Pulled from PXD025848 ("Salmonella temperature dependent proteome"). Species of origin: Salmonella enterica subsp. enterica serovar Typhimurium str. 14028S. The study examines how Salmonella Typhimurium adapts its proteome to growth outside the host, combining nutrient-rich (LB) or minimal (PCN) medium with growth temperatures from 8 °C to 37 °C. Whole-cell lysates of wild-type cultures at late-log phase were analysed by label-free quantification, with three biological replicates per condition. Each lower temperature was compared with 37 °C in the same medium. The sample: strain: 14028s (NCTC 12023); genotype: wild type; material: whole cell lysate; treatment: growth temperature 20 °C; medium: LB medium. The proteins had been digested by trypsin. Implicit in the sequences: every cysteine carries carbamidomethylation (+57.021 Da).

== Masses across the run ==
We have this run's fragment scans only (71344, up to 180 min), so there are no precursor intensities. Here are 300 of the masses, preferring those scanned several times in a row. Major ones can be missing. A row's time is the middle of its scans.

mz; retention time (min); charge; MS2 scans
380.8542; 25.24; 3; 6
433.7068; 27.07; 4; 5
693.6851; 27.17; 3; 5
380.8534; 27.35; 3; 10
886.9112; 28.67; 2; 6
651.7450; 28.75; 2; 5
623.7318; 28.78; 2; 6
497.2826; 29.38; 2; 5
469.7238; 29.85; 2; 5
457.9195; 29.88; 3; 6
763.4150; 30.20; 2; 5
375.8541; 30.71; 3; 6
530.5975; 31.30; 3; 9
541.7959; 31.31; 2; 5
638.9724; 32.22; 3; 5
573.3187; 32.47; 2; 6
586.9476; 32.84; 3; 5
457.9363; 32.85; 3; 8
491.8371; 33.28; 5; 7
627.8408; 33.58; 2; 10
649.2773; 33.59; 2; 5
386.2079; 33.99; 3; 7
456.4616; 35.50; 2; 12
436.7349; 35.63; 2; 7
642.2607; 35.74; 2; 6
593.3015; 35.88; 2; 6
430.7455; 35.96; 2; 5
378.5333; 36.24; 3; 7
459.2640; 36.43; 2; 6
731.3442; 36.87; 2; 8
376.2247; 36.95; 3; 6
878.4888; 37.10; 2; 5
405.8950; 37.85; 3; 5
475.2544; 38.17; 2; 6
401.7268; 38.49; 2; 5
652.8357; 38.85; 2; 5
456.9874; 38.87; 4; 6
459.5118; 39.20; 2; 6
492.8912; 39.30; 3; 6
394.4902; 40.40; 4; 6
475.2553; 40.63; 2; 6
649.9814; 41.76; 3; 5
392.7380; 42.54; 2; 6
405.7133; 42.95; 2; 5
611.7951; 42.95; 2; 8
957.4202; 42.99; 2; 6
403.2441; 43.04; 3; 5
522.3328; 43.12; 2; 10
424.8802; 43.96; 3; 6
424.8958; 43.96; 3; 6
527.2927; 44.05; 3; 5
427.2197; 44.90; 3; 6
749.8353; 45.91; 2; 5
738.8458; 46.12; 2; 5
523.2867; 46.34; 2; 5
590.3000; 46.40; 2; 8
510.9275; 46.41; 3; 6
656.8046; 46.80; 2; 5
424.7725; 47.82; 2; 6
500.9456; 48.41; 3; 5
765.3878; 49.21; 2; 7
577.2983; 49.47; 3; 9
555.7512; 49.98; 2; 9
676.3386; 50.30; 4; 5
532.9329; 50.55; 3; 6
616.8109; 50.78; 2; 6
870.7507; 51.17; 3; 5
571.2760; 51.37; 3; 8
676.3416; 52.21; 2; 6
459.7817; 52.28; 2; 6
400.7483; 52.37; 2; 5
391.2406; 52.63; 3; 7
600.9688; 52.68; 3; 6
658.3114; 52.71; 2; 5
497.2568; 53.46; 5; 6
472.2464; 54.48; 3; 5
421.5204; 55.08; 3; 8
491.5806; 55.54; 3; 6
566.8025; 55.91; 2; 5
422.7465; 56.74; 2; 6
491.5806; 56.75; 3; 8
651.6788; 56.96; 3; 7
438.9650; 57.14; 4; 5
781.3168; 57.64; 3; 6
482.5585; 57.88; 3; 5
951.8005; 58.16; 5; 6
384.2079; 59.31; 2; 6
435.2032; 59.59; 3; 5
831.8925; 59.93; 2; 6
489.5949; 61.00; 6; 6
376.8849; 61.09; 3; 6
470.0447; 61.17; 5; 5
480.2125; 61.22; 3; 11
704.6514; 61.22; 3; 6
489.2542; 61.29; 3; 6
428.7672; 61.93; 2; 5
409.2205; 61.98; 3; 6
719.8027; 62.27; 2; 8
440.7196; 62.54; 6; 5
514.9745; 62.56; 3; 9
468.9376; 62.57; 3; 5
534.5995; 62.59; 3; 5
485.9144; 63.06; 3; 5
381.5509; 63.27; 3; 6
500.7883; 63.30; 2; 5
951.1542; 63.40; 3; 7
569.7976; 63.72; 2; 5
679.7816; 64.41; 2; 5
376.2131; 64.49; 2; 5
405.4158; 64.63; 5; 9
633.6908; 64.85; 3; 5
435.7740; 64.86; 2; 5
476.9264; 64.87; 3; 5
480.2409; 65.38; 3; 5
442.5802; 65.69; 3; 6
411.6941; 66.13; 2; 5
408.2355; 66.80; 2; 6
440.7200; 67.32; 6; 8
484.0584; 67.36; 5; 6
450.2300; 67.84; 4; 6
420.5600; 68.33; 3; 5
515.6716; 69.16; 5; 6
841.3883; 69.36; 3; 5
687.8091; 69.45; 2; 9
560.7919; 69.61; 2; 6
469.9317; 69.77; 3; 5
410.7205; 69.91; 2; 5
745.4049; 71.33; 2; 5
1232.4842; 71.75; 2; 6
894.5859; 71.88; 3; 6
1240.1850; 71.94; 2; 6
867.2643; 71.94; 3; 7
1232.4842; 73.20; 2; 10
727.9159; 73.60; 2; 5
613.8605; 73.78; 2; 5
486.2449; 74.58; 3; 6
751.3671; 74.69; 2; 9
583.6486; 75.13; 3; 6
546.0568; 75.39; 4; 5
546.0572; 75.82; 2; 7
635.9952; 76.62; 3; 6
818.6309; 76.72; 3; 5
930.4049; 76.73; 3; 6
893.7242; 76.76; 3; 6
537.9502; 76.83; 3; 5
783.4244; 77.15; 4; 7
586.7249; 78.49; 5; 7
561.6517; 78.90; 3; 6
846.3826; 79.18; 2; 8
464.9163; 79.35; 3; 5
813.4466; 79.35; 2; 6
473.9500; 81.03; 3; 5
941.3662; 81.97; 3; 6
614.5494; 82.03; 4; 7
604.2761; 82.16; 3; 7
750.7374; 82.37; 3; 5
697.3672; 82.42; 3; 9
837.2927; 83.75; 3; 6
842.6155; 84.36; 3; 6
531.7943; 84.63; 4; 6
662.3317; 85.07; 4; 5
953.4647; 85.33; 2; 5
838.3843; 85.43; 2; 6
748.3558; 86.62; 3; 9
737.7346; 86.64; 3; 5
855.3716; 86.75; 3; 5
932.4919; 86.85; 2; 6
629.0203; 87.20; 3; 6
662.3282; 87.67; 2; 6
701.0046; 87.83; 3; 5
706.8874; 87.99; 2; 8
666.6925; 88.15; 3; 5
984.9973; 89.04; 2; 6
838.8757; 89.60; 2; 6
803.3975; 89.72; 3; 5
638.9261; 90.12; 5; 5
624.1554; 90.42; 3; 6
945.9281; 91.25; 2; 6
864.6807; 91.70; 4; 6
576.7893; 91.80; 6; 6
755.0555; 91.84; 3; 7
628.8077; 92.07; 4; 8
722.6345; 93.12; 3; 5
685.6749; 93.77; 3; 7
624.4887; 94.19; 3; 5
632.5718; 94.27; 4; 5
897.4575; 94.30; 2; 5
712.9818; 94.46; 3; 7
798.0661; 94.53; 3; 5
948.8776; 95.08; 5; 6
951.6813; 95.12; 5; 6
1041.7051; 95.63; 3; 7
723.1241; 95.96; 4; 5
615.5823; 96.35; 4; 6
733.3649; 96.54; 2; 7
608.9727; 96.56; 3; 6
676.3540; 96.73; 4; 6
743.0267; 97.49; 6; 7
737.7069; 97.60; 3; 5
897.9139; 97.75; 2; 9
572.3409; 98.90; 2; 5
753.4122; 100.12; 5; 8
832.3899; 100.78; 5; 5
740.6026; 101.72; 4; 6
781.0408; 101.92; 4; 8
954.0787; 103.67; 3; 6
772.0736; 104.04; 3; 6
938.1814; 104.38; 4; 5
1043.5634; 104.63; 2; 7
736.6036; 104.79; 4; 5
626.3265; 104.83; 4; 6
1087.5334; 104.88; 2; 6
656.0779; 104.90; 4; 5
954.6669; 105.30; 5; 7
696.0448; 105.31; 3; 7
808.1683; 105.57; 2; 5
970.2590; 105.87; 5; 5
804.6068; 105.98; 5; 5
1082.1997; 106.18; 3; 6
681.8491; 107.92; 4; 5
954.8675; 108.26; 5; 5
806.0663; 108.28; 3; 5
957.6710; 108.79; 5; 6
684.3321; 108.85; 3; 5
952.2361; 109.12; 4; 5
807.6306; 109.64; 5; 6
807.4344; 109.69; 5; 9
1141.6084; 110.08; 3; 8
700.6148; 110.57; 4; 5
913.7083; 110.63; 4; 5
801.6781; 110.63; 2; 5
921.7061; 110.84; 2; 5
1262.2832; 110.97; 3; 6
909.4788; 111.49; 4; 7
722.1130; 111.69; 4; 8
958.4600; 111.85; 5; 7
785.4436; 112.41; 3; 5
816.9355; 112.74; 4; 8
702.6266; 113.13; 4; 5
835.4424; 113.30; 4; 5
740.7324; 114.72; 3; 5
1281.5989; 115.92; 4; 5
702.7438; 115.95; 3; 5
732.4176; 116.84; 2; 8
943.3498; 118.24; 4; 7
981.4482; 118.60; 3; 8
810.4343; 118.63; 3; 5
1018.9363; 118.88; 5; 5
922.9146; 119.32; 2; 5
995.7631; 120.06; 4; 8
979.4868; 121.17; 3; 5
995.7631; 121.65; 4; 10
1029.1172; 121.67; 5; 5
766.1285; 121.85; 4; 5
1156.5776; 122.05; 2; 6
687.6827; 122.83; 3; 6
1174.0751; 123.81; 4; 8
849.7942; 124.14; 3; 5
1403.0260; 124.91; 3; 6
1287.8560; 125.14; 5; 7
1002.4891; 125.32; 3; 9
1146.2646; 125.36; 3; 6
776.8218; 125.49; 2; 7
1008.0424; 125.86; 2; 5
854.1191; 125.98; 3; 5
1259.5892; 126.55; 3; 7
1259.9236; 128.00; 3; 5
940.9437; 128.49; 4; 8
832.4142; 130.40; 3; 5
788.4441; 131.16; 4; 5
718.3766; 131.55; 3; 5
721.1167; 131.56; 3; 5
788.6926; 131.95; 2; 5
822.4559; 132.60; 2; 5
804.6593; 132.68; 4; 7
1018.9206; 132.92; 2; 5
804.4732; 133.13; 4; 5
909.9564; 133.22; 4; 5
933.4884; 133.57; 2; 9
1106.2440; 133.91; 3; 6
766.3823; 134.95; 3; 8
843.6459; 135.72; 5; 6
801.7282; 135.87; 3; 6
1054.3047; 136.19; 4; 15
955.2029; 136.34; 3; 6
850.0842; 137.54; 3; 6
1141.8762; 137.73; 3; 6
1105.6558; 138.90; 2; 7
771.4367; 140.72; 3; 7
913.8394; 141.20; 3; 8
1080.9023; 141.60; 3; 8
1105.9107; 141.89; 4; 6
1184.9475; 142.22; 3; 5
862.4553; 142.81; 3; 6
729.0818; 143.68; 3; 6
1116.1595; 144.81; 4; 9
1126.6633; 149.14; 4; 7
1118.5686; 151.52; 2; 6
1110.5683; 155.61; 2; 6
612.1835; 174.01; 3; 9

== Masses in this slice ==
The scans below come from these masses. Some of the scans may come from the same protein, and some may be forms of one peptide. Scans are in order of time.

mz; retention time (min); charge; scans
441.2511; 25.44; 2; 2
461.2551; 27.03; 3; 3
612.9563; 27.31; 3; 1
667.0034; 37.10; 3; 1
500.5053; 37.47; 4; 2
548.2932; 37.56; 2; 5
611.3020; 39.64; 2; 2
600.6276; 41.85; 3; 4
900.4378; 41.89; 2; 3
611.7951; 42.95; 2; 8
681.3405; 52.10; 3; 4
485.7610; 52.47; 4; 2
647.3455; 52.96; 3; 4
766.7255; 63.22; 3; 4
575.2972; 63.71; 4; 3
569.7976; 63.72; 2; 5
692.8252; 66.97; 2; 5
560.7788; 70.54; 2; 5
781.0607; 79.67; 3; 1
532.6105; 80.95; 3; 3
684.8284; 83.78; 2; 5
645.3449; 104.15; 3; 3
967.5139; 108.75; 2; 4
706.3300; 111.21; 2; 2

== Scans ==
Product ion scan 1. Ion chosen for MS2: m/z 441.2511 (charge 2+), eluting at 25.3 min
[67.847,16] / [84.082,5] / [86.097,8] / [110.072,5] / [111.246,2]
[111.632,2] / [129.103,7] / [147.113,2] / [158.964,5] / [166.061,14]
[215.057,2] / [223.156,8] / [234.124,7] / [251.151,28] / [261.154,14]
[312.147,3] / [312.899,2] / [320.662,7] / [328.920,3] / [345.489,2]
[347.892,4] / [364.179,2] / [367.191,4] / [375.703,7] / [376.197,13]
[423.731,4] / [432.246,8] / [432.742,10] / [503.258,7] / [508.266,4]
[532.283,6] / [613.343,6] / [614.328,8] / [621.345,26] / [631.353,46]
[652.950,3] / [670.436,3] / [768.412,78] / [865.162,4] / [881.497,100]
Fragment annotation:
| m/z | ion |
|---|---|
| 84.082 | immonium K-NH3 |
| 86.097 | immonium L/I |
| 110.072 | immonium H |
| 129.103 | y1-H2O |
| 147.113 | y1 |
| 223.156 | a2 |
| 251.151 | b2 |
| 261.154 | y2 |
| 375.703 | y6-H2O²⁺ |
| 376.197 | y6-NH3²⁺ |
| 432.246 | prec-H2O²⁺ |
| 432.742 | prec-NH3²⁺ |
| 532.283 | y4 |
| 613.343 | y5-H2O |
| 614.328 | y5-NH3 |
| 621.345 | b5 |
| 631.353 | y5 |
| 768.412 | y6 |
| 881.497 | prec |
Plausible peptides:
  LHVRDNK	99%

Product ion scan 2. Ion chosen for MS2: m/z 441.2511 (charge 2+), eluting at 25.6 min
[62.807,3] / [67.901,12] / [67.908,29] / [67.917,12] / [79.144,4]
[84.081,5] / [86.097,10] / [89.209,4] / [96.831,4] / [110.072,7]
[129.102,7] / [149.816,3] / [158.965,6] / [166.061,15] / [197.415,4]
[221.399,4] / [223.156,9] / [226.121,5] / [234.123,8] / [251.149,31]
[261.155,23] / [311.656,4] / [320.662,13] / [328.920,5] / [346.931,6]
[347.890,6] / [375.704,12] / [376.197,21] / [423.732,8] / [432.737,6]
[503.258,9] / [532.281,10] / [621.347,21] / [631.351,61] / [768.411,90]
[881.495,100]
Same precursor as scan 1 and at about the same time. Recurring here: scan 1's b2, b5, y2, y4, y5 and y6.
Fragment annotation:
| m/z | ion |
|---|---|
| 84.081 | immonium K-NH3 |
| 86.097 | immonium L/I |
| 110.072 | immonium H |
| 129.102 | y1-H2O |
| 223.156 | a2 |
| 251.149 | b2 |
| 261.155 | y2 |
| 375.704 | y6-H2O²⁺ |
| 376.197 | y6-NH3²⁺ |
| 432.737 | prec-NH3²⁺ |
| 532.281 | y4 |
| 621.347 | b5 |
| 631.351 | y5 |
| 768.411 | y6 |
| 881.495 | prec |
Plausible peptides:
  LHVRDNK	95%

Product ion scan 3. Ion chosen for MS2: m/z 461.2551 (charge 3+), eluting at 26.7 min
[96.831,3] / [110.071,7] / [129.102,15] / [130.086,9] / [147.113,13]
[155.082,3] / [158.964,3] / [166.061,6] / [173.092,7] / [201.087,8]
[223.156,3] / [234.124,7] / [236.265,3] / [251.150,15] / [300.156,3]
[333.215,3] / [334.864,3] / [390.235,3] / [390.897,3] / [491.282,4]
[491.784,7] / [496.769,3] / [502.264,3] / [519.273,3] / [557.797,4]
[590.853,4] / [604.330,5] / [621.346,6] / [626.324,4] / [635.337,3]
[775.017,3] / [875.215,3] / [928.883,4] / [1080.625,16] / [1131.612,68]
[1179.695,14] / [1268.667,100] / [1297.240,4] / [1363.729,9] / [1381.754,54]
Compared with scan 1, the neutral mass is about 500.26 Da heavier. The peaks in common include that scan's b2, b5 and y1. Shifted by that mass: scan 1's y5 to 1131.612 (y10 here), y6 to 1268.667 (y11 here).
Fragment annotation:
| m/z | ion |
|---|---|
| 110.071 | immonium H |
| 129.102 | y1-H2O |
| 130.086 | y1-NH3 |
| 147.113 | y1 |
| 223.156 | a2 |
| 251.150 | b2 |
| 333.215 | y3 |
| 390.235 | y4 |
| 496.769 | b8²⁺ |
| 519.273 | y5 |
| 557.797 | y10-NH3²⁺ |
| 621.346 | b5 |
| 626.324 | y11-NH3²⁺ |
| 1131.612 | y10 |
| 1268.667 | y11 |
| 1381.754 | prec |
Plausible peptides:
  LHVRDNKEGSVK	99%

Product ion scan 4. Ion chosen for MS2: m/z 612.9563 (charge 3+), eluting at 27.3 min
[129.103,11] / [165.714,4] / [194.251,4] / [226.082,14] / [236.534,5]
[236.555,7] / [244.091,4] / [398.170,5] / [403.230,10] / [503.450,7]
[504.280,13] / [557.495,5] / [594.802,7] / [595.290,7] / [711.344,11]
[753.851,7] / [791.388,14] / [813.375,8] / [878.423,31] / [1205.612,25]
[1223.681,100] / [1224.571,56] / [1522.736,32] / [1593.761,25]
Fragment annotation:
| m/z | ion |
|---|---|
| 129.103 | y1-H2O |
| 226.082 | b2-H2O |
| 244.091 | b2 |
| 398.170 | b4-H2O |
| 403.230 | y4 |
| 504.280 | y5 |
| 594.802 | y12-NH3²⁺ |
| 711.344 | y14²⁺ |
| 791.388 | y8 |
| 813.375 | b8-H2O |
| 878.423 | y9 |
| 1205.612 | y12 |
| 1522.736 | y15 |
| 1593.761 | y16 |
Plausible peptides:
  ENATTDKAQSGTETAGQK	90%

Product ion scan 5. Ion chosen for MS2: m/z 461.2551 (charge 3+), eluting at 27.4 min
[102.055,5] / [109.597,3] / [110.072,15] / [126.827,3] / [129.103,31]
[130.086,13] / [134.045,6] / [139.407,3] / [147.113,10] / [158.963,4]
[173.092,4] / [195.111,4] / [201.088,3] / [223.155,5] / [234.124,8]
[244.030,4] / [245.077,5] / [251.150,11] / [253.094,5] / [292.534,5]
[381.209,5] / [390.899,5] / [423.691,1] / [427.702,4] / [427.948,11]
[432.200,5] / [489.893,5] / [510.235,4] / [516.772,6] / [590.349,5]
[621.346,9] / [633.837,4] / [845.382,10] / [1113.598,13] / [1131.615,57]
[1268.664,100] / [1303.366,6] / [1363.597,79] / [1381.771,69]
Same precursor as scan 3. Shared peaks include that scan's b2, b5, y1, y10 and y11.
Fragment annotation:
| m/z | ion |
|---|---|
| 102.055 | immonium E |
| 110.072 | immonium H |
| 129.103 | y1-H2O |
| 130.086 | y1-NH3 |
| 147.113 | y1 |
| 223.155 | a2 |
| 251.150 | b2 |
| 381.209 | y7²⁺ |
| 516.772 | y9²⁺ |
| 621.346 | b5 |
| 1113.598 | y10-H2O |
| 1131.615 | y10 |
| 1268.664 | y11 |
Plausible peptides:
  LHVRDNKEGSVK	90%

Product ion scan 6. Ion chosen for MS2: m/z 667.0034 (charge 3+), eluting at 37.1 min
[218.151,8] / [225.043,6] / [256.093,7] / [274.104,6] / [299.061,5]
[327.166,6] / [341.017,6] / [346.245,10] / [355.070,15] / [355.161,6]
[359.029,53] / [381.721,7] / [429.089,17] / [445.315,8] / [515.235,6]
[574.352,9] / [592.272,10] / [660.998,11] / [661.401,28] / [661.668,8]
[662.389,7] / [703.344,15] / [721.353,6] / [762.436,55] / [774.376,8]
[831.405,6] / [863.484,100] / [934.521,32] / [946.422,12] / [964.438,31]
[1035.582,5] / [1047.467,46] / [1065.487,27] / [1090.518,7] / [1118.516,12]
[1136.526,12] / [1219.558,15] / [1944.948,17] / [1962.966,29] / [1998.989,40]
Fragment annotation:
| m/z | ion |
|---|---|
| 218.151 | y2 |
| 256.093 | b3-H2O |
| 274.104 | b3 |
| 346.245 | y3 |
| 355.161 | b4-H2O |
| 381.721 | y7²⁺ |
| 445.315 | y4 |
| 574.352 | y5 |
| 660.998 | prec-H2O³⁺ |
| 703.344 | b7-H2O |
| 721.353 | b7 |
| 762.436 | y7 |
| 774.376 | b8-H2O |
| 831.405 | b9-H2O |
| 863.484 | y8 |
| 934.521 | y9 |
| 946.422 | b10-H2O |
| 964.438 | b10 |
| 1047.467 | b11-H2O |
| 1065.487 | b11 |
| 1118.516 | b12-H2O |
| 1136.526 | b12 |
| 1219.558 | b13-H2O |
| 1998.989 | prec |
Plausible peptides:
  EGSVKGYAGDTATTSEVKAK	99%

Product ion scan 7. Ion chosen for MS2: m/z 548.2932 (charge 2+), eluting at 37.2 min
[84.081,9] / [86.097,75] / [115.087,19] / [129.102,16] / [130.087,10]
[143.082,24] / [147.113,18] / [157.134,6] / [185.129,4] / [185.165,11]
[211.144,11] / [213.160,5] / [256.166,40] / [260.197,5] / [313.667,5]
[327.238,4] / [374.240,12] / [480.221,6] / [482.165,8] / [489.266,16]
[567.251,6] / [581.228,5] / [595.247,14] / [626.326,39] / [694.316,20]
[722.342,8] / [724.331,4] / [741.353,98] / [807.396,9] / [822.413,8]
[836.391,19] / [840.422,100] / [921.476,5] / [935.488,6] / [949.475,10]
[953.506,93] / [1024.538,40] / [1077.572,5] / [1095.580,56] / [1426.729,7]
Fragment annotation:
| m/z | ion |
|---|---|
| 84.081 | immonium K-NH3 |
| 86.097 | immonium L/I |
| 115.087 | a2 |
| 129.102 | y1-H2O |
| 130.087 | y1-NH3 |
| 143.082 | b2 |
| 147.113 | y1 |
| 157.134 | internal AL-CO |
| 185.129 | internal AL |
| 185.165 | internal LV-CO |
| 213.160 | internal LV |
| 256.166 | b3 |
| 260.197 | y2 |
| 313.667 | y5²⁺ |
| 374.240 | y3 |
| 480.221 | internal HDNI |
| 482.165 | internal DHDN |
| 489.266 | y4 |
| 626.326 | y5 |
| 722.342 | b7 |
| 724.331 | y6-NH3 |
| 741.353 | y6 |
| 822.413 | y7-H2O |
| 836.391 | b8 |
| 840.422 | y7 |
| 921.476 | a9 |
| 935.488 | y8-H2O |
| 949.475 | b9 |
| 953.506 | y8 |
| 1024.538 | y9 |
| 1095.580 | prec |
Plausible peptides:
  AALVDHDNIK	99%

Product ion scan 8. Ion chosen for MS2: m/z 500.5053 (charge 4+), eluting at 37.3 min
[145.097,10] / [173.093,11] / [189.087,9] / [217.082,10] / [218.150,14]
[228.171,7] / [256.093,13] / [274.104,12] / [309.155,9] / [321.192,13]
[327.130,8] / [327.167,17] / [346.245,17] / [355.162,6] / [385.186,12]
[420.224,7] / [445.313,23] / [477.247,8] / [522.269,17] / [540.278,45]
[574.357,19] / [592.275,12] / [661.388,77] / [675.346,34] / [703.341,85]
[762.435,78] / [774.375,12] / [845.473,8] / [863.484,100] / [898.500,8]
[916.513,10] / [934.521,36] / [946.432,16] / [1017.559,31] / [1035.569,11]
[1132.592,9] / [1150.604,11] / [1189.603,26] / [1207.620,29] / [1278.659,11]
The same neutral mass as scan 6, at another charge and at about the same time. The peaks in common include that scan's b3, y2, y3, y4, y5, y7, y8 and y9.
Fragment annotation:
| m/z | ion |
|---|---|
| 145.097 | internal TA-CO |
| 173.093 | internal TA |
| 189.087 | internal TS |
| 217.082 | internal DT |
| 218.150 | y2 |
| 228.171 | internal VK |
| 256.093 | b3-H2O |
| 274.104 | b3 |
| 346.245 | y3 |
| 355.162 | b4-H2O |
| 420.224 | internal KGYA |
| 445.313 | y4 |
| 540.278 | b6-H2O |
| 574.357 | y5 |
| 661.388 | y6 |
| 703.341 | b7-H2O |
| 762.435 | y7 |
| 774.375 | b8-H2O |
| 845.473 | y8-H2O |
| 863.484 | y8 |
| 916.513 | y9-H2O |
| 934.521 | y9 |
| 946.432 | b10-H2O |
| 1017.559 | y10-H2O |
| 1035.569 | y10 |
| 1132.592 | y11-H2O |
| 1150.604 | y11 |
| 1189.603 | y12-H2O |
| 1207.620 | y12 |
| 1278.659 | y13 |
Plausible peptides:
  EGSVKGYAGDTATTSEVKAK	99%

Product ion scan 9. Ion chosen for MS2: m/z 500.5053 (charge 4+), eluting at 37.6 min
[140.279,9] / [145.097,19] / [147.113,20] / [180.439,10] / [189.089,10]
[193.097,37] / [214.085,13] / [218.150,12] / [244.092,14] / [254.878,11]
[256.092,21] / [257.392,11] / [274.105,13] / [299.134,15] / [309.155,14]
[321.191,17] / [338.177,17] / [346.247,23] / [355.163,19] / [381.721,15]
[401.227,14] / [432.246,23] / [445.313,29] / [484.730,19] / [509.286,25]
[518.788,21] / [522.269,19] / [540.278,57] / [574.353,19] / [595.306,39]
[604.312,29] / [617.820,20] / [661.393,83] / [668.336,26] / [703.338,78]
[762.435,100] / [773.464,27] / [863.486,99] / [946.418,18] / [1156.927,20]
Same precursor as scan 8 and at about the same time. The peaks in common include scan 8's b3, y2, y3, y4, y5, y6, y7 and y8.
Fragment annotation:
| m/z | ion |
|---|---|
| 147.113 | y1 |
| 189.089 | internal TS |
| 218.150 | y2 |
| 244.092 | internal AGD |
| 256.092 | b3-H2O |
| 274.105 | b3 |
| 346.247 | y3 |
| 355.163 | b4-H2O |
| 381.721 | y7²⁺ |
| 432.246 | y8²⁺ |
| 445.313 | y4 |
| 509.286 | y10-H2O²⁺ |
| 540.278 | b6-H2O |
| 574.353 | y5 |
| 595.306 | y12-H2O²⁺ |
| 604.312 | y12²⁺ |
| 661.393 | y6 |
| 703.338 | b7-H2O |
| 762.435 | y7 |
| 863.486 | y8 |
| 946.418 | b10-H2O |
Plausible peptides:
  EGSVKGYAGDTATTSEVKAK	99%

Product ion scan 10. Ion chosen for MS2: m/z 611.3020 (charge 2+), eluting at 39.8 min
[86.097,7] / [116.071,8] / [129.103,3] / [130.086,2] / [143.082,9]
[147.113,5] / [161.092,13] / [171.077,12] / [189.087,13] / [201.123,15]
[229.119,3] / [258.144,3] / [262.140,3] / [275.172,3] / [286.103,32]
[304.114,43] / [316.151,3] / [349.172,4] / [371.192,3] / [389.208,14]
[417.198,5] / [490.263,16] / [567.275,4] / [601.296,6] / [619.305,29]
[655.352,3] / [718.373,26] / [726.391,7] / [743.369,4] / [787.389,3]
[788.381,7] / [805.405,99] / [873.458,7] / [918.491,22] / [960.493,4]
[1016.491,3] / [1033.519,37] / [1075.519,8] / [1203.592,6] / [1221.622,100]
Fragment annotation:
| m/z | ion |
|---|---|
| 86.097 | immonium L/I |
| 129.103 | y1-H2O |
| 130.086 | y1-NH3 |
| 147.113 | y1 |
| 161.092 | a2 |
| 171.077 | b2-H2O |
| 189.087 | b2 |
| 201.123 | internal IS |
| 229.119 | internal DI |
| 258.144 | y2-NH3 |
| 275.172 | y2 |
| 286.103 | b3-H2O |
| 304.114 | b3 |
| 316.151 | internal DIS |
| 417.198 | b4 |
| 490.263 | y4 |
| 601.296 | y5-H2O |
| 619.305 | y5 |
| 718.373 | y6 |
| 787.389 | y7-H2O |
| 788.381 | y7-NH3 |
| 805.405 | y7 |
| 918.491 | y8 |
| 1016.491 | y9-NH3 |
| 1033.519 | y9 |
Plausible peptides:
  STDISVETNQK	99%

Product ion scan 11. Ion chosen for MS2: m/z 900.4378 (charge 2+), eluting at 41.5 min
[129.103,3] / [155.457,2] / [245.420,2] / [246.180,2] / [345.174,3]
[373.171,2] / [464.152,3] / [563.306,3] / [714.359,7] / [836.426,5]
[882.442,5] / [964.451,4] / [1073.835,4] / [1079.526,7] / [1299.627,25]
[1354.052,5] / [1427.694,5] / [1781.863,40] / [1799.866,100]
Compared with scan 6, the neutral mass is about 199.13 Da lighter. Shared peaks include scan 6's b10. Shifted by that mass: scan 6's y4 to 246.180 (y2 here), y7 to 563.306 (y5 here).
Fragment annotation:
| m/z | ion |
|---|---|
| 129.103 | y1-H2O |
| 246.180 | y2 |
| 373.171 | b4 |
| 563.306 | y5 |
| 714.359 | y14²⁺ |
| 836.426 | y8 |
| 964.451 | b10 |
| 1079.526 | y11 |
| 1299.627 | y13 |
| 1427.694 | y14 |
| 1799.866 | prec |
Plausible peptides:
  EGSVKGYAGDTATTSEVK	90%

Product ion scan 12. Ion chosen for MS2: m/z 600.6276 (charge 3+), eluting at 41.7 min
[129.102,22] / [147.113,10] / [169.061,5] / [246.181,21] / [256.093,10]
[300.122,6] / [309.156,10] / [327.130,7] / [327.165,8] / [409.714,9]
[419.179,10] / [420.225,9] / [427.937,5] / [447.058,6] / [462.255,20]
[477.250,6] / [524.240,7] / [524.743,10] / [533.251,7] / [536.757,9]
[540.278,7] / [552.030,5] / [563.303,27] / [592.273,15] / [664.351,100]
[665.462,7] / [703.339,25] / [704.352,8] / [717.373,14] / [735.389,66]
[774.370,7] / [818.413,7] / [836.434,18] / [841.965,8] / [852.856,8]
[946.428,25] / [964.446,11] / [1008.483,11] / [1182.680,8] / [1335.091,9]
The same neutral mass as scan 11, at another charge and at about the same time. Recurring here: that scan's y2, y5 and y8.
Fragment annotation:
| m/z | ion |
|---|---|
| 129.102 | y1-H2O |
| 147.113 | y1 |
| 169.061 | b2-H2O |
| 246.181 | y2 |
| 256.093 | b3-H2O |
| 409.714 | y8-H2O²⁺ |
| 419.179 | internal TTSE |
| 420.225 | internal KGYA |
| 462.255 | y4 |
| 524.240 | b11-H2O²⁺ |
| 533.251 | b11²⁺ |
| 540.278 | b6-H2O |
| 563.303 | y5 |
| 664.351 | y6 |
| 703.339 | b7-H2O |
| 717.373 | y7-H2O |
| 735.389 | y7 |
| 774.370 | b8-H2O |
| 836.434 | y8 |
| 946.428 | b10-H2O |
| 1008.483 | y10 |
Plausible peptides:
  EGSVKGYAGDTATTSEVK	90%

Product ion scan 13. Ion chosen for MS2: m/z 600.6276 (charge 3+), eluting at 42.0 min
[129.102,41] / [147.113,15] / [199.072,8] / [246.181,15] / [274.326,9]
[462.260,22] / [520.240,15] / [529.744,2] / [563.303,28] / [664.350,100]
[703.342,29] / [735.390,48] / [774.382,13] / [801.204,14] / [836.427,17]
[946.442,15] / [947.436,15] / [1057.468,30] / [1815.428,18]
The same precursor as scan 12 and at about the same time. Shared peaks include that scan's y1, y2, y4, y5, y6 and y7.
Fragment annotation:
| m/z | ion |
|---|---|
| 129.102 | y1-H2O |
| 147.113 | y1 |
| 246.181 | y2 |
| 462.260 | y4 |
| 563.303 | y5 |
| 664.350 | y6 |
| 703.342 | b7-H2O |
| 735.390 | y7 |
| 774.382 | b8-H2O |
Plausible peptides:
  EGSVKGYAGDTATTSEVK	90%

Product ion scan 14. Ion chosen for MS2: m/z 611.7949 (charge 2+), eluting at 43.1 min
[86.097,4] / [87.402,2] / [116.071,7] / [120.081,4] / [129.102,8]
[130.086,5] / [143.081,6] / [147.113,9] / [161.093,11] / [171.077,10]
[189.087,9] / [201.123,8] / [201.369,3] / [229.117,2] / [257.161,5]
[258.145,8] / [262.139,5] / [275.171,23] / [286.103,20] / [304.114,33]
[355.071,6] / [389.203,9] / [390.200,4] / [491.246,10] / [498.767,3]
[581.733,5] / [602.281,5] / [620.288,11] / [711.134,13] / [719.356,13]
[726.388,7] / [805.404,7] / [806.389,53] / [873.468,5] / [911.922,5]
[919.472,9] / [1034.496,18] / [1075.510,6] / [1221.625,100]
Against scan 10, the neutral mass is about 0.99 Da heavier. Shared peaks include scan 10's b2, b3, y1 and y2. Moved by the same mass: that scan's y4 to 491.246, y5 to 620.288, y6 to 719.356, y7 to 806.389, y8 to 919.472.
Fragment annotation:
| m/z | ion |
|---|---|
| 86.097 | immonium L/I |
| 129.102 | y1-H2O |
| 130.086 | y1-NH3 |
| 147.113 | y1 |
| 161.093 | a2 |
| 171.077 | b2-H2O |
| 189.087 | b2 |
| 201.123 | internal IS |
| 229.117 | internal DI |
| 257.161 | y2-H2O |
| 258.145 | y2-NH3 |
| 275.171 | y2 |
| 286.103 | b3-H2O |
| 304.114 | b3 |
| 390.200 | y3 |
| 491.246 | y4 |
| 602.281 | y5-H2O |
| 620.288 | y5 |
| 719.356 | y6 |
| 806.389 | y7 |
| 919.472 | y8 |
| 1034.496 | y9 |
Plausible peptides:
  STDISVETN(deam)QK	99%

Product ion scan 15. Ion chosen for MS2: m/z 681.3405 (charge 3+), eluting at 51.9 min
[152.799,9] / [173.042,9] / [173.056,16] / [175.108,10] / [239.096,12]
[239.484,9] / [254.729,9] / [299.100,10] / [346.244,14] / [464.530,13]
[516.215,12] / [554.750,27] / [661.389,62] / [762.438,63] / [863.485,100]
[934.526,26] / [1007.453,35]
Fragment annotation:
| m/z | ion |
|---|---|
| 173.056 | b1 |
| 299.100 | b3-H2O |
| 346.244 | y3 |
| 554.750 | b11²⁺ |
| 661.389 | y6 |
| 762.438 | y7 |
| 863.485 | y8 |
| 934.526 | y9 |
| 1007.453 | b10 |
Plausible peptides:
  (carb)-EGSVKGYAGDTATTSEVKAK	40%

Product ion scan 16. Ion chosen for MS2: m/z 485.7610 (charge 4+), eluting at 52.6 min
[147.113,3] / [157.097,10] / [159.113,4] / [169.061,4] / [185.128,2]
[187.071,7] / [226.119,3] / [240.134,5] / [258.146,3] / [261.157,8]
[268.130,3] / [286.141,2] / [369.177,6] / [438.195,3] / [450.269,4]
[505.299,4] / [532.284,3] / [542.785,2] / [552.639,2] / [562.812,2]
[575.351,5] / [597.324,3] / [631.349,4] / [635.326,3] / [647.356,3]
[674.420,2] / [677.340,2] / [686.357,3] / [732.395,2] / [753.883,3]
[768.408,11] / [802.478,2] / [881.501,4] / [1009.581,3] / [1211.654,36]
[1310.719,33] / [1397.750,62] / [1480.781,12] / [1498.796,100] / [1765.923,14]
Relative to scan 1, this peptide measures about 1058.53 Da heavier. The peaks in common include scan 1's y1, y2, y4, y5 and y6.
Fragment annotation:
| m/z | ion |
|---|---|
| 147.113 | y1 |
| 157.097 | b2 |
| 169.061 | internal EG-H2O |
| 187.071 | internal EG |
| 258.146 | a3 |
| 261.157 | y2 |
| 268.130 | b3-H2O |
| 286.141 | b3 |
| 505.299 | y8²⁺ |
| 532.284 | y4 |
| 562.812 | y9²⁺ |
| 597.324 | y10-H2O²⁺ |
| 631.349 | y5 |
| 647.356 | y11-NH3²⁺ |
| 768.408 | y6 |
| 881.501 | y7 |
| 1009.581 | y8 |
| 1211.654 | y10 |
| 1310.719 | y11 |
| 1397.750 | y12 |
| 1480.781 | y13-H2O |
| 1498.796 | y13 |
| 1765.923 | y16-H2O |
Plausible peptides:
  GVEGVTSVSDKLHVRDNK	99%

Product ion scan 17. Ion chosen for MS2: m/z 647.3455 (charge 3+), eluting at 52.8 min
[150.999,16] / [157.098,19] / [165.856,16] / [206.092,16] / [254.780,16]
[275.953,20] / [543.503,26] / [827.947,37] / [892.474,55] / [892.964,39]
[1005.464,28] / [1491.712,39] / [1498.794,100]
Fragment annotation:
| m/z | ion |
|---|---|
| 157.098 | b2 |
| 827.947 | y15²⁺ |
| 892.474 | y16²⁺ |
| 1498.794 | y13 |
Plausible peptides:
  GVEGVTSVSDKLHVRDNK	60%

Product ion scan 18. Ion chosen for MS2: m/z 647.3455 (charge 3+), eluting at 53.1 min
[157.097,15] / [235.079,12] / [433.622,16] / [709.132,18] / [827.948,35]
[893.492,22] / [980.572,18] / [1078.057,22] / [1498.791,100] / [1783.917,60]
Fragment annotation:
| m/z | ion |
|---|---|
| 157.097 | b2 |
| 827.948 | y15²⁺ |
| 1498.791 | y13 |
| 1783.917 | y16 |
Plausible peptides:
  GVEGVTSVSDKLHVRDNK	60%

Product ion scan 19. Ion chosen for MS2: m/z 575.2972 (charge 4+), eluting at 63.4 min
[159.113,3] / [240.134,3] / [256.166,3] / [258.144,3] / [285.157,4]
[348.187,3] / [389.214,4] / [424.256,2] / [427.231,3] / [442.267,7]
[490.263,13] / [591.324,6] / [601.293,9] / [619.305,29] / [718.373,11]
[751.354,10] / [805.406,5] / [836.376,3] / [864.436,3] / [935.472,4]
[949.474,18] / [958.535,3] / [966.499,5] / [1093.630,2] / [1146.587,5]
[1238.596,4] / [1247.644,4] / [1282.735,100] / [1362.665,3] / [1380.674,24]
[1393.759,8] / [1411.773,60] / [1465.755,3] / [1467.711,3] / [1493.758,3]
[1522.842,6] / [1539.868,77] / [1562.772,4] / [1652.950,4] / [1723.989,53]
Compared with scan 10, this peptide measures about 1076.57 Da heavier. Recurring here: that scan's y4, y5, y6 and y7. Shifted by that mass: that scan's b3 to 1380.674 (b13 here), b4 to 1493.758 (b14 here).
Fragment annotation:
| m/z | ion |
|---|---|
| 256.166 | b3 |
| 258.144 | y2-NH3 |
| 389.214 | y3 |
| 490.263 | y4 |
| 601.293 | y5-H2O |
| 619.305 | y5 |
| 718.373 | y6 |
| 805.406 | y7 |
| 949.474 | b9 |
| 1146.587 | b11-H2O |
| 1247.644 | b12-H2O |
| 1362.665 | b13-H2O |
| 1380.674 | b13 |
| 1465.755 | a14 |
| 1493.758 | b14 |
| 1562.772 | b15-H2O |
Plausible peptides:
  AALVDHDNIKSTDISVETNQK	90%

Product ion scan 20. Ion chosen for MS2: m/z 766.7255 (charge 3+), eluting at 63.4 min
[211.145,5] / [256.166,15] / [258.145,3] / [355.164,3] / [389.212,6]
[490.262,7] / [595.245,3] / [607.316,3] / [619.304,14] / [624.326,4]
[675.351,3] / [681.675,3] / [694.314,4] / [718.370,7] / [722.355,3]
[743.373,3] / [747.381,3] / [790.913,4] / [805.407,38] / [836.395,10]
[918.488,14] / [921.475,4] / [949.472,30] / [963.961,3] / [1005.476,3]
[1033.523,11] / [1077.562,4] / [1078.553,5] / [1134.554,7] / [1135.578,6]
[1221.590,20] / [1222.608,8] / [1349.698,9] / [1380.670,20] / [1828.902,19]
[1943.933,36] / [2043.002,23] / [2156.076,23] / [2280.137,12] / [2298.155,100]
Same neutral mass as scan 19, at another charge and at about the same time. The peaks in common include scan 19's b3, b9, b13, y3, y4, y5, y6 and y7.
Fragment annotation:
| m/z | ion |
|---|---|
| 256.166 | b3 |
| 258.145 | y2-NH3 |
| 389.212 | y3 |
| 490.262 | y4 |
| 607.316 | b6 |
| 619.304 | y5 |
| 624.326 | b12-H2O²⁺ |
| 675.351 | y12²⁺ |
| 681.675 | y18³⁺ |
| 718.370 | y6 |
| 722.355 | b7 |
| 747.381 | b14²⁺ |
| 790.913 | b15²⁺ |
| 805.407 | y7 |
| 836.395 | b8 |
| 918.488 | y8 |
| 921.475 | a9 |
| 949.472 | b9 |
| 963.961 | y17-NH3²⁺ |
| 1033.523 | y9 |
| 1077.562 | b10 |
| 1078.553 | y19²⁺ |
| 1134.554 | y10 |
| 1221.590 | y11 |
| 1349.698 | y12 |
| 1380.670 | b13 |
| 1828.902 | y16 |
| 1943.933 | y17 |
| 2043.002 | y18 |
| 2156.076 | y19 |
| 2298.155 | prec |
Plausible peptides:
  AALVDHDNIKSTDISVETNQK	99%

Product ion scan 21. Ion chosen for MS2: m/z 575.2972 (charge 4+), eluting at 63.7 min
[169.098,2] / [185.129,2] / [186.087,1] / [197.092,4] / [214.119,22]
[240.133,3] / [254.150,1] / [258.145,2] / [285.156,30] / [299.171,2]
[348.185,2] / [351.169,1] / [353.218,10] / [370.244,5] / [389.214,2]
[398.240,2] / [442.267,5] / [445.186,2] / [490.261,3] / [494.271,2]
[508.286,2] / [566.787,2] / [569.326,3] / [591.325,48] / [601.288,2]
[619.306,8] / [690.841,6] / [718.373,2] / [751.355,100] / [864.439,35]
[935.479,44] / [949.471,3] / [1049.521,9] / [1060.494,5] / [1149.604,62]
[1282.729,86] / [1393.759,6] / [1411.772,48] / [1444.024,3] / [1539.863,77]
The same precursor as scan 19 and at about the same time. Recurring here: scan 19's b9, y3, y4, y5 and y6.
Fragment annotation:
| m/z | ion |
|---|---|
| 258.145 | y2-NH3 |
| 389.214 | y3 |
| 490.261 | y4 |
| 601.288 | y5-H2O |
| 619.306 | y5 |
| 690.841 | b13²⁺ |
| 718.373 | y6 |
| 949.471 | b9 |
Plausible peptides:
  AALVDHDNIKSTDISVETNQK	90%

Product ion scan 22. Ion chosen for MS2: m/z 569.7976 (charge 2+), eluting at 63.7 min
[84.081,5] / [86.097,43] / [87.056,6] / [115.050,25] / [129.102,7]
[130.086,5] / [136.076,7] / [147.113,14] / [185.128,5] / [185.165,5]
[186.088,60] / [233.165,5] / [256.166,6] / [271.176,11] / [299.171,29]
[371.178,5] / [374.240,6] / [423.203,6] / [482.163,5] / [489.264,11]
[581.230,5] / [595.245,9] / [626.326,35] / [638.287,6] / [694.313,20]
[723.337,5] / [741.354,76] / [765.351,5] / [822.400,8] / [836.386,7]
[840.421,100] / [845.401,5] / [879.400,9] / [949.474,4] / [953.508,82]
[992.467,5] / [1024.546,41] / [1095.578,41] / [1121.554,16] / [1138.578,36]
Relative to scan 7, the neutral mass is about 43.01 Da heavier. Recurring here: that scan's y1, y3, y4, y5, y6, y7, y8 and y9. Moved by the same mass: that scan's b2 to 186.088, b3 to 299.171, b7 to 765.351, b8 to 879.400.
Fragment annotation:
| m/z | ion |
|---|---|
| 84.081 | immonium K-NH3 |
| 86.097 | immonium L/I |
| 87.056 | a1 |
| 115.050 | b1 |
| 129.102 | y1-H2O |
| 130.086 | y1-NH3 |
| 147.113 | y1 |
| 185.128 | internal AL |
| 186.088 | b2 |
| 271.176 | a3 |
| 299.171 | b3 |
| 371.178 | y6²⁺ |
| 374.240 | y3 |
| 482.163 | internal DHDN |
| 489.264 | y4 |
| 626.326 | y5 |
| 723.337 | y6-H2O |
| 741.354 | y6 |
| 765.351 | b7 |
| 840.421 | y7 |
| 879.400 | b8 |
| 953.508 | y8 |
| 1024.546 | y9 |
| 1138.578 | prec |
Plausible peptides:
  (carb)-AALVDHDNIK	85%

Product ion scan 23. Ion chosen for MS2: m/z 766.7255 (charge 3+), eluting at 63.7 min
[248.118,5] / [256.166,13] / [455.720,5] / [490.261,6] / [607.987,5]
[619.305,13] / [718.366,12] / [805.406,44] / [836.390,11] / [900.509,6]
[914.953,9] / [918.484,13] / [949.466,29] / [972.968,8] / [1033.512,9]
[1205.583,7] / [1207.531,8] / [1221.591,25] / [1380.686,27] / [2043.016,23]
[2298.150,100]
Same precursor as scan 20 and at about the same time. Shared peaks include that scan's y4, y5, y6, y7, y8, y9, y11 and y18.
Fragment annotation:
| m/z | ion |
|---|---|
| 256.166 | b3 |
| 490.261 | y4 |
| 619.305 | y5 |
| 718.366 | y6 |
| 805.406 | y7 |
| 836.390 | b8 |
| 914.953 | y16²⁺ |
| 918.484 | y8 |
| 949.466 | b9 |
| 1033.512 | y9 |
| 1221.591 | y11 |
| 1380.686 | b13 |
| 2043.016 | y18 |
| 2298.150 | prec |
Plausible peptides:
  AALVDHDNIKSTDISVETNQK	99%

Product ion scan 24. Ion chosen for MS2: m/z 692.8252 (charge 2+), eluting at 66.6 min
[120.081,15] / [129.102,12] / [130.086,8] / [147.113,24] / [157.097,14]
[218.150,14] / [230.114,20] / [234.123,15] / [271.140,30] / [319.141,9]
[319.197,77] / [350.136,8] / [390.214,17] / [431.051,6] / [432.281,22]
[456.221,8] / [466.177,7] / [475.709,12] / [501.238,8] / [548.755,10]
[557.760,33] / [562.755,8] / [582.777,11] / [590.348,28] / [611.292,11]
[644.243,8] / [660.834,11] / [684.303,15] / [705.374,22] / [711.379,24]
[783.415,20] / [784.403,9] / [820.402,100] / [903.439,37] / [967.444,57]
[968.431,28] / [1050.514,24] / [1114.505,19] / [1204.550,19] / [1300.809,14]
Fragment annotation:
| m/z | ion |
|---|---|
| 120.081 | immonium F |
| 129.102 | a2 |
| 130.086 | y1-NH3 |
| 147.113 | y1 |
| 157.097 | b2 |
| 218.150 | y2 |
| 271.140 | b3 |
| 319.141 | internal GNF |
| 319.197 | y3 |
| 432.281 | y4 |
| 466.177 | internal GNFM(ox) |
| 475.709 | y9-NH3²⁺ |
| 548.755 | y10-H2O²⁺ |
| 557.760 | y10²⁺ |
| 590.348 | y6 |
| 684.303 | prec-NH3²⁺ |
| 705.374 | y7 |
| 820.402 | y8 |
| 903.439 | y9-CH4SO |
| 967.444 | y9 |
| 1050.514 | y10-CH4SO |
| 1114.505 | y10 |
Plausible peptides:
  VGNFM(ox)DDSAITAK	99%

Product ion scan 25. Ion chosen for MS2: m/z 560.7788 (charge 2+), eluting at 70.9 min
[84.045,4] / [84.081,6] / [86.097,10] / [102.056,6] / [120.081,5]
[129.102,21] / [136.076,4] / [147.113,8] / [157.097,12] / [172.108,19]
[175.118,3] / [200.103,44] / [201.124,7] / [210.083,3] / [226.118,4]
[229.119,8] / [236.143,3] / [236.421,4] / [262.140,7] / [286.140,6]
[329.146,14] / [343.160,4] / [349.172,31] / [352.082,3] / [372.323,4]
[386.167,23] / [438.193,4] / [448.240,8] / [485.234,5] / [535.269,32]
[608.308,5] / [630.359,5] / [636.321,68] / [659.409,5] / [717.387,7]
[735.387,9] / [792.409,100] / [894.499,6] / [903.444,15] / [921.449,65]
Fragment annotation:
| m/z | ion |
|---|---|
| 84.045 | immonium E-H2O |
| 84.081 | immonium K-NH3 |
| 102.056 | immonium E |
| 129.102 | y1-H2O |
| 147.113 | y1 |
| 157.097 | internal GV |
| 172.108 | a2 |
| 200.103 | b2 |
| 201.124 | internal VT |
| 229.119 | internal VE |
| 262.140 | y2 |
| 286.140 | internal VEG |
| 329.146 | b3 |
| 349.172 | y3 |
| 386.167 | b4 |
| 448.240 | y4 |
| 485.234 | b5 |
| 535.269 | y5 |
| 636.321 | y6 |
| 735.387 | y7 |
| 792.409 | y8 |
| 903.444 | y9-H2O |
| 921.449 | y9 |
Plausible peptides:
  (carb)-GVEGVTSVSDK	85%

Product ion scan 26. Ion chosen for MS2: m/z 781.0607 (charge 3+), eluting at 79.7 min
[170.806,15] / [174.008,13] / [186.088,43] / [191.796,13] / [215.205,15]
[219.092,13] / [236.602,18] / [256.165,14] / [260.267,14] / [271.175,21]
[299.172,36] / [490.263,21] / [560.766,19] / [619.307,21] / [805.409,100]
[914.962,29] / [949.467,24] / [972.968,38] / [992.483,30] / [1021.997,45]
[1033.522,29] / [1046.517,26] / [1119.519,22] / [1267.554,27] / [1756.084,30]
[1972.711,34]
Fragment annotation:
| m/z | ion |
|---|---|
| 186.088 | b2 |
| 271.175 | a3 |
| 299.172 | b3 |
| 490.263 | y4 |
| 619.307 | y5 |
| 805.409 | y7 |
| 914.962 | y16²⁺ |
| 992.483 | b9 |
| 1021.997 | y18²⁺ |
| 1033.522 | y9 |
Plausible peptides:
  (carb)-AALVDHDNIKSTDISVETNQK	35%

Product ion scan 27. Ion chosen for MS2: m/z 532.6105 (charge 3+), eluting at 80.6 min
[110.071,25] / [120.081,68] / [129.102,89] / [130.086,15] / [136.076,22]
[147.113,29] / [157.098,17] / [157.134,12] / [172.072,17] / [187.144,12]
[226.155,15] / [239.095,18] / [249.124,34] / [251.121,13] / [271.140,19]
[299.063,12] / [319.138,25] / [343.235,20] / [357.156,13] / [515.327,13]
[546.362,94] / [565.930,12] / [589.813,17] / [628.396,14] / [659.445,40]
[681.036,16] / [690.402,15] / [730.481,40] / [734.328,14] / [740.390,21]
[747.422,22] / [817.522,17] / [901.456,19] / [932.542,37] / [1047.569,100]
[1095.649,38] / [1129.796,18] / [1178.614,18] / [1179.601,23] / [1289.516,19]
Against scan 24, the neutral mass is about 211.17 Da heavier. The peaks in common include scan 24's b2, b3 and y1. Shifted by that mass: that scan's y9 to 1178.614 (y11 here).
Fragment annotation:
| m/z | ion |
|---|---|
| 120.081 | immonium F |
| 129.102 | a2 |
| 130.086 | y1-NH3 |
| 147.113 | y1 |
| 157.098 | b2 |
| 172.072 | internal GN |
| 271.140 | b3 |
| 319.138 | internal GNF |
| 546.362 | y5 |
| 589.813 | y11²⁺ |
| 659.445 | y6 |
| 730.481 | y7 |
| 817.522 | y8 |
| 932.542 | y9 |
| 1047.569 | y10 |
| 1178.614 | y11 |
Plausible peptides:
  VGNFMDDSAITAKVK	99%

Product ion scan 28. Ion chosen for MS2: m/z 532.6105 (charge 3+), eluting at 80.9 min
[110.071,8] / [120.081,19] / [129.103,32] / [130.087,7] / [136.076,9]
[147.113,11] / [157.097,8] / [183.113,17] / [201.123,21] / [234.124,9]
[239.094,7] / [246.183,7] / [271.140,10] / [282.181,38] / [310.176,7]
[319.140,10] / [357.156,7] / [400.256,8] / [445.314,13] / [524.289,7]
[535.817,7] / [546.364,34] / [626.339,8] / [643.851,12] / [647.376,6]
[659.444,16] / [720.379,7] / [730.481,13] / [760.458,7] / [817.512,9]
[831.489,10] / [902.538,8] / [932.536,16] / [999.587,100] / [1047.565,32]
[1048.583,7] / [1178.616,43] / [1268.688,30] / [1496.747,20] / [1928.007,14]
The same precursor as scan 27 and at about the same time. Shared peaks include scan 27's y1, y5, y6, y7, y8, y9, y10 and y11.
Fragment annotation:
| m/z | ion |
|---|---|
| 120.081 | immonium F |
| 129.103 | a2 |
| 130.087 | y1-NH3 |
| 147.113 | y1 |
| 157.097 | b2 |
| 246.183 | y2 |
| 271.140 | b3 |
| 319.140 | internal GNF |
| 400.256 | y8-H2O²⁺ |
| 445.314 | y4 |
| 524.289 | y10²⁺ |
| 546.364 | y5 |
| 659.444 | y6 |
| 730.481 | y7 |
| 817.512 | y8 |
| 932.536 | y9 |
| 1047.565 | y10 |
| 1178.616 | y11 |
| 1496.747 | y14 |
Plausible peptides:
  VGNFMDDSAITAKVK	99%

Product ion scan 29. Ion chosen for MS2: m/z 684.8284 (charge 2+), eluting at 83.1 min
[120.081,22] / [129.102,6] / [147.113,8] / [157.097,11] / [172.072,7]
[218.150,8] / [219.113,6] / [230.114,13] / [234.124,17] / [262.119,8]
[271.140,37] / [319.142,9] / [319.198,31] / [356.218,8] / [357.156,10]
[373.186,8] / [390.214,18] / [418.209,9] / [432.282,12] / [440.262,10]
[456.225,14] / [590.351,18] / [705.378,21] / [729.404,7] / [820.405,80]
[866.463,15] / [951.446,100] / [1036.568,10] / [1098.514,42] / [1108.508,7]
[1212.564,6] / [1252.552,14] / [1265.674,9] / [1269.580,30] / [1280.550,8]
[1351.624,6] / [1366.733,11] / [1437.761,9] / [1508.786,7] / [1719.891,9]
Against scan 24, this peptide measures about 15.99 Da lighter. Recurring here: scan 24's b3, y1, y2, y3, y4, y6, y7 and y8. Moved by the same mass: that scan's y9 to 951.446, y10 to 1098.514.
Fragment annotation:
| m/z | ion |
|---|---|
| 120.081 | immonium F |
| 129.102 | a2 |
| 147.113 | y1 |
| 157.097 | b2 |
| 172.072 | internal GN |
| 218.150 | y2 |
| 234.124 | internal NF-CO |
| 262.119 | internal NF |
| 271.140 | b3 |
| 319.142 | internal GNF |
| 319.198 | y3 |
| 390.214 | a4 |
| 418.209 | b4 |
| 432.282 | y4 |
| 590.351 | y6 |
| 705.378 | y7 |
| 820.405 | y8 |
| 951.446 | y9 |
| 1098.514 | y10 |
| 1212.564 | y11 |
| 1252.552 | y12-NH3 |
| 1269.580 | y12 |
Plausible peptides:
  VGNFMDDSAITAK	99%

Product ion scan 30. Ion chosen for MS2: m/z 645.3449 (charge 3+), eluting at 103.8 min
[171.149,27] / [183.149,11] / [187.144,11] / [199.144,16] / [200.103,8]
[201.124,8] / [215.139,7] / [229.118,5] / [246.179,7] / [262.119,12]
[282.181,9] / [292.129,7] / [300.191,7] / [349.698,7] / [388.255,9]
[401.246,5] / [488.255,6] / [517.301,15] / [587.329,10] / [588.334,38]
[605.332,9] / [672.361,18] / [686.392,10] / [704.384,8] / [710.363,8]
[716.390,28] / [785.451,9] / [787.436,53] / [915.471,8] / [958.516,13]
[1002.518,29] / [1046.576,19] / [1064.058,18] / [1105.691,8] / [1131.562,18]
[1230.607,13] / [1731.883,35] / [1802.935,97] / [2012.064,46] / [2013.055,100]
Fragment annotation:
| m/z | ion |
|---|---|
| 171.149 | a2 |
| 199.144 | b2 |
| 246.179 | y2 |
| 282.181 | b3-H2O |
| 292.129 | internal SGF |
| 300.191 | b3 |
| 349.698 | y7-H2O²⁺ |
| 388.255 | y4 |
| 517.301 | y5 |
| 588.334 | y6 |
| 686.392 | b7-H2O |
| 704.384 | b7 |
| 716.390 | y7 |
| 785.451 | b8-H2O |
| 787.436 | y8 |
| 1002.518 | y10 |
| 1131.562 | y11 |
Plausible peptides:
  VVTLSGFVESQAQAEAAVK	99%

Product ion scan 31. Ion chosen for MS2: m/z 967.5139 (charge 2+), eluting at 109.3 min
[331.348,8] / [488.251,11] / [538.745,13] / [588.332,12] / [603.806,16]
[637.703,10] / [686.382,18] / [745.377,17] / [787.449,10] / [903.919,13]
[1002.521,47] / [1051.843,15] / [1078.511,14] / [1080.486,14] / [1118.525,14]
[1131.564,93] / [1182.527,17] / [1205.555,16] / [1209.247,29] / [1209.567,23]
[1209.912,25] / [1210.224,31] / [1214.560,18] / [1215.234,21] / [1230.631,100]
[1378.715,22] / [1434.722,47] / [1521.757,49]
The same neutral mass as scan 30, in a different charge state, but 6 min later. Shared peaks include scan 30's y6, y10 and y11.
Fragment annotation:
| m/z | ion |
|---|---|
| 588.332 | y6 |
| 686.382 | b7-H2O |
| 1002.521 | y10 |
| 1131.564 | y11 |
| 1230.631 | y12 |
| 1434.722 | y14 |
| 1521.757 | y15 |
Plausible peptides:
  VVTLSGFVESQAQAEAAVK	90%

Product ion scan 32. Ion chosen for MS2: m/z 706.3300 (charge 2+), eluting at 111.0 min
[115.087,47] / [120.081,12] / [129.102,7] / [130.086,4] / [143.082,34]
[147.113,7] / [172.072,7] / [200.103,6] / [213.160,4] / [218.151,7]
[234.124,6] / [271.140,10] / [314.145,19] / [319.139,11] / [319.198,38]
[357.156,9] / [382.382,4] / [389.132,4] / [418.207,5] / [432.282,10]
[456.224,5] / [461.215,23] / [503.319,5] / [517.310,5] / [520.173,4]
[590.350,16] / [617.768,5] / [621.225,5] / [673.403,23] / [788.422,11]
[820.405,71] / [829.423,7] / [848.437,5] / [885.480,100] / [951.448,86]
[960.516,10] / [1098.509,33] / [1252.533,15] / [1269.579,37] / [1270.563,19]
Relative to scan 29, this peptide measures about 43.00 Da heavier. Recurring here: that scan's y2, y3, y4, y6, y8, y9, y10 and y12. Moved by the same mass: scan 29's b2 to 200.103, b3 to 314.145, b4 to 461.215.
Fragment annotation:
| m/z | ion |
|---|---|
| 115.087 | a1 |
| 120.081 | immonium F |
| 129.102 | y1-H2O |
| 130.086 | y1-NH3 |
| 143.082 | b1 |
| 147.113 | y1 |
| 172.072 | internal GN |
| 200.103 | b2 |
| 218.151 | y2 |
| 314.145 | b3 |
| 319.139 | internal GNF |
| 319.198 | y3 |
| 389.132 | internal DDSA |
| 432.282 | y4 |
| 461.215 | b4 |
| 503.319 | y5 |
| 590.350 | y6 |
| 820.405 | y8 |
| 951.448 | y9 |
| 1098.509 | y10 |
| 1269.579 | y12 |
Plausible peptides:
  (carb)-VGNFMDDSAITAK	85%

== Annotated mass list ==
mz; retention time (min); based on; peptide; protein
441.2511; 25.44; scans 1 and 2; LHVRDNK; osmY
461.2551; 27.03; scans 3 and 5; LHVRDNKEGSVK; osmY
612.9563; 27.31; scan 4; ENATTDKAQSGTETAGQK; osmY
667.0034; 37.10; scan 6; EGSVKGYAGDTATTSEVKAK; osmY
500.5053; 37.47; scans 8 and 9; EGSVKGYAGDTATTSEVKAK; osmY
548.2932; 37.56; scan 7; AALVDHDNIK; osmY
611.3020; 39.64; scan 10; STDISVETNQK; osmY
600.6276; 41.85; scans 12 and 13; EGSVKGYAGDTATTSEVK; osmY
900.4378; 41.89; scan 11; EGSVKGYAGDTATTSEVK; osmY
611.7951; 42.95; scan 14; STDISVETN(deam)QK; osmY
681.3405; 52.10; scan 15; (carb)-EGSVKGYAGDTATTSEVKAK (only a guess); osmY, if the peptide is right
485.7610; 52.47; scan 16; GVEGVTSVSDKLHVRDNK; osmY
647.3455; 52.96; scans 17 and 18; GVEGVTSVSDKLHVRDNK (uncertain); osmY, if the peptide is right
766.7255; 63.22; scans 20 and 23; AALVDHDNIKSTDISVETNQK; osmY
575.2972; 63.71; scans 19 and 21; AALVDHDNIKSTDISVETNQK; osmY
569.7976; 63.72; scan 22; (carb)-AALVDHDNIK; osmY
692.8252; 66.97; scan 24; VGNFM(ox)DDSAITAK; osmY
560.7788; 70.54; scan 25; (carb)-GVEGVTSVSDK; osmY
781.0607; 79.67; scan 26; (carb)-AALVDHDNIKSTDISVETNQK (only a guess); osmY, if the peptide is right
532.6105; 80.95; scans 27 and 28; VGNFMDDSAITAKVK; osmY
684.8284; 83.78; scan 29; VGNFMDDSAITAK; osmY
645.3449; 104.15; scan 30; VVTLSGFVESQAQAEAAVK; osmY
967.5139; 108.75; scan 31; VVTLSGFVESQAQAEAAVK; osmY
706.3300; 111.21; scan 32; (carb)-VGNFMDDSAITAK; osmY

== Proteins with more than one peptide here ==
- Scans 1, 2, 3, 4, 5, 6, 7, 8, 9, 10, 11, 12, 13, 14, 16, 19, 20, 21, 22, 23, 24, 25, 27, 28, 29, 30, 31 and 32: 13 peptides of Osmotically-inducible protein Y (osmY, A0A0F6BBA5). These scans cover residues 29-46, 54-108 and 112-149 of its 205 residues. Scans 15, 17, 18 and 26 may belong here too.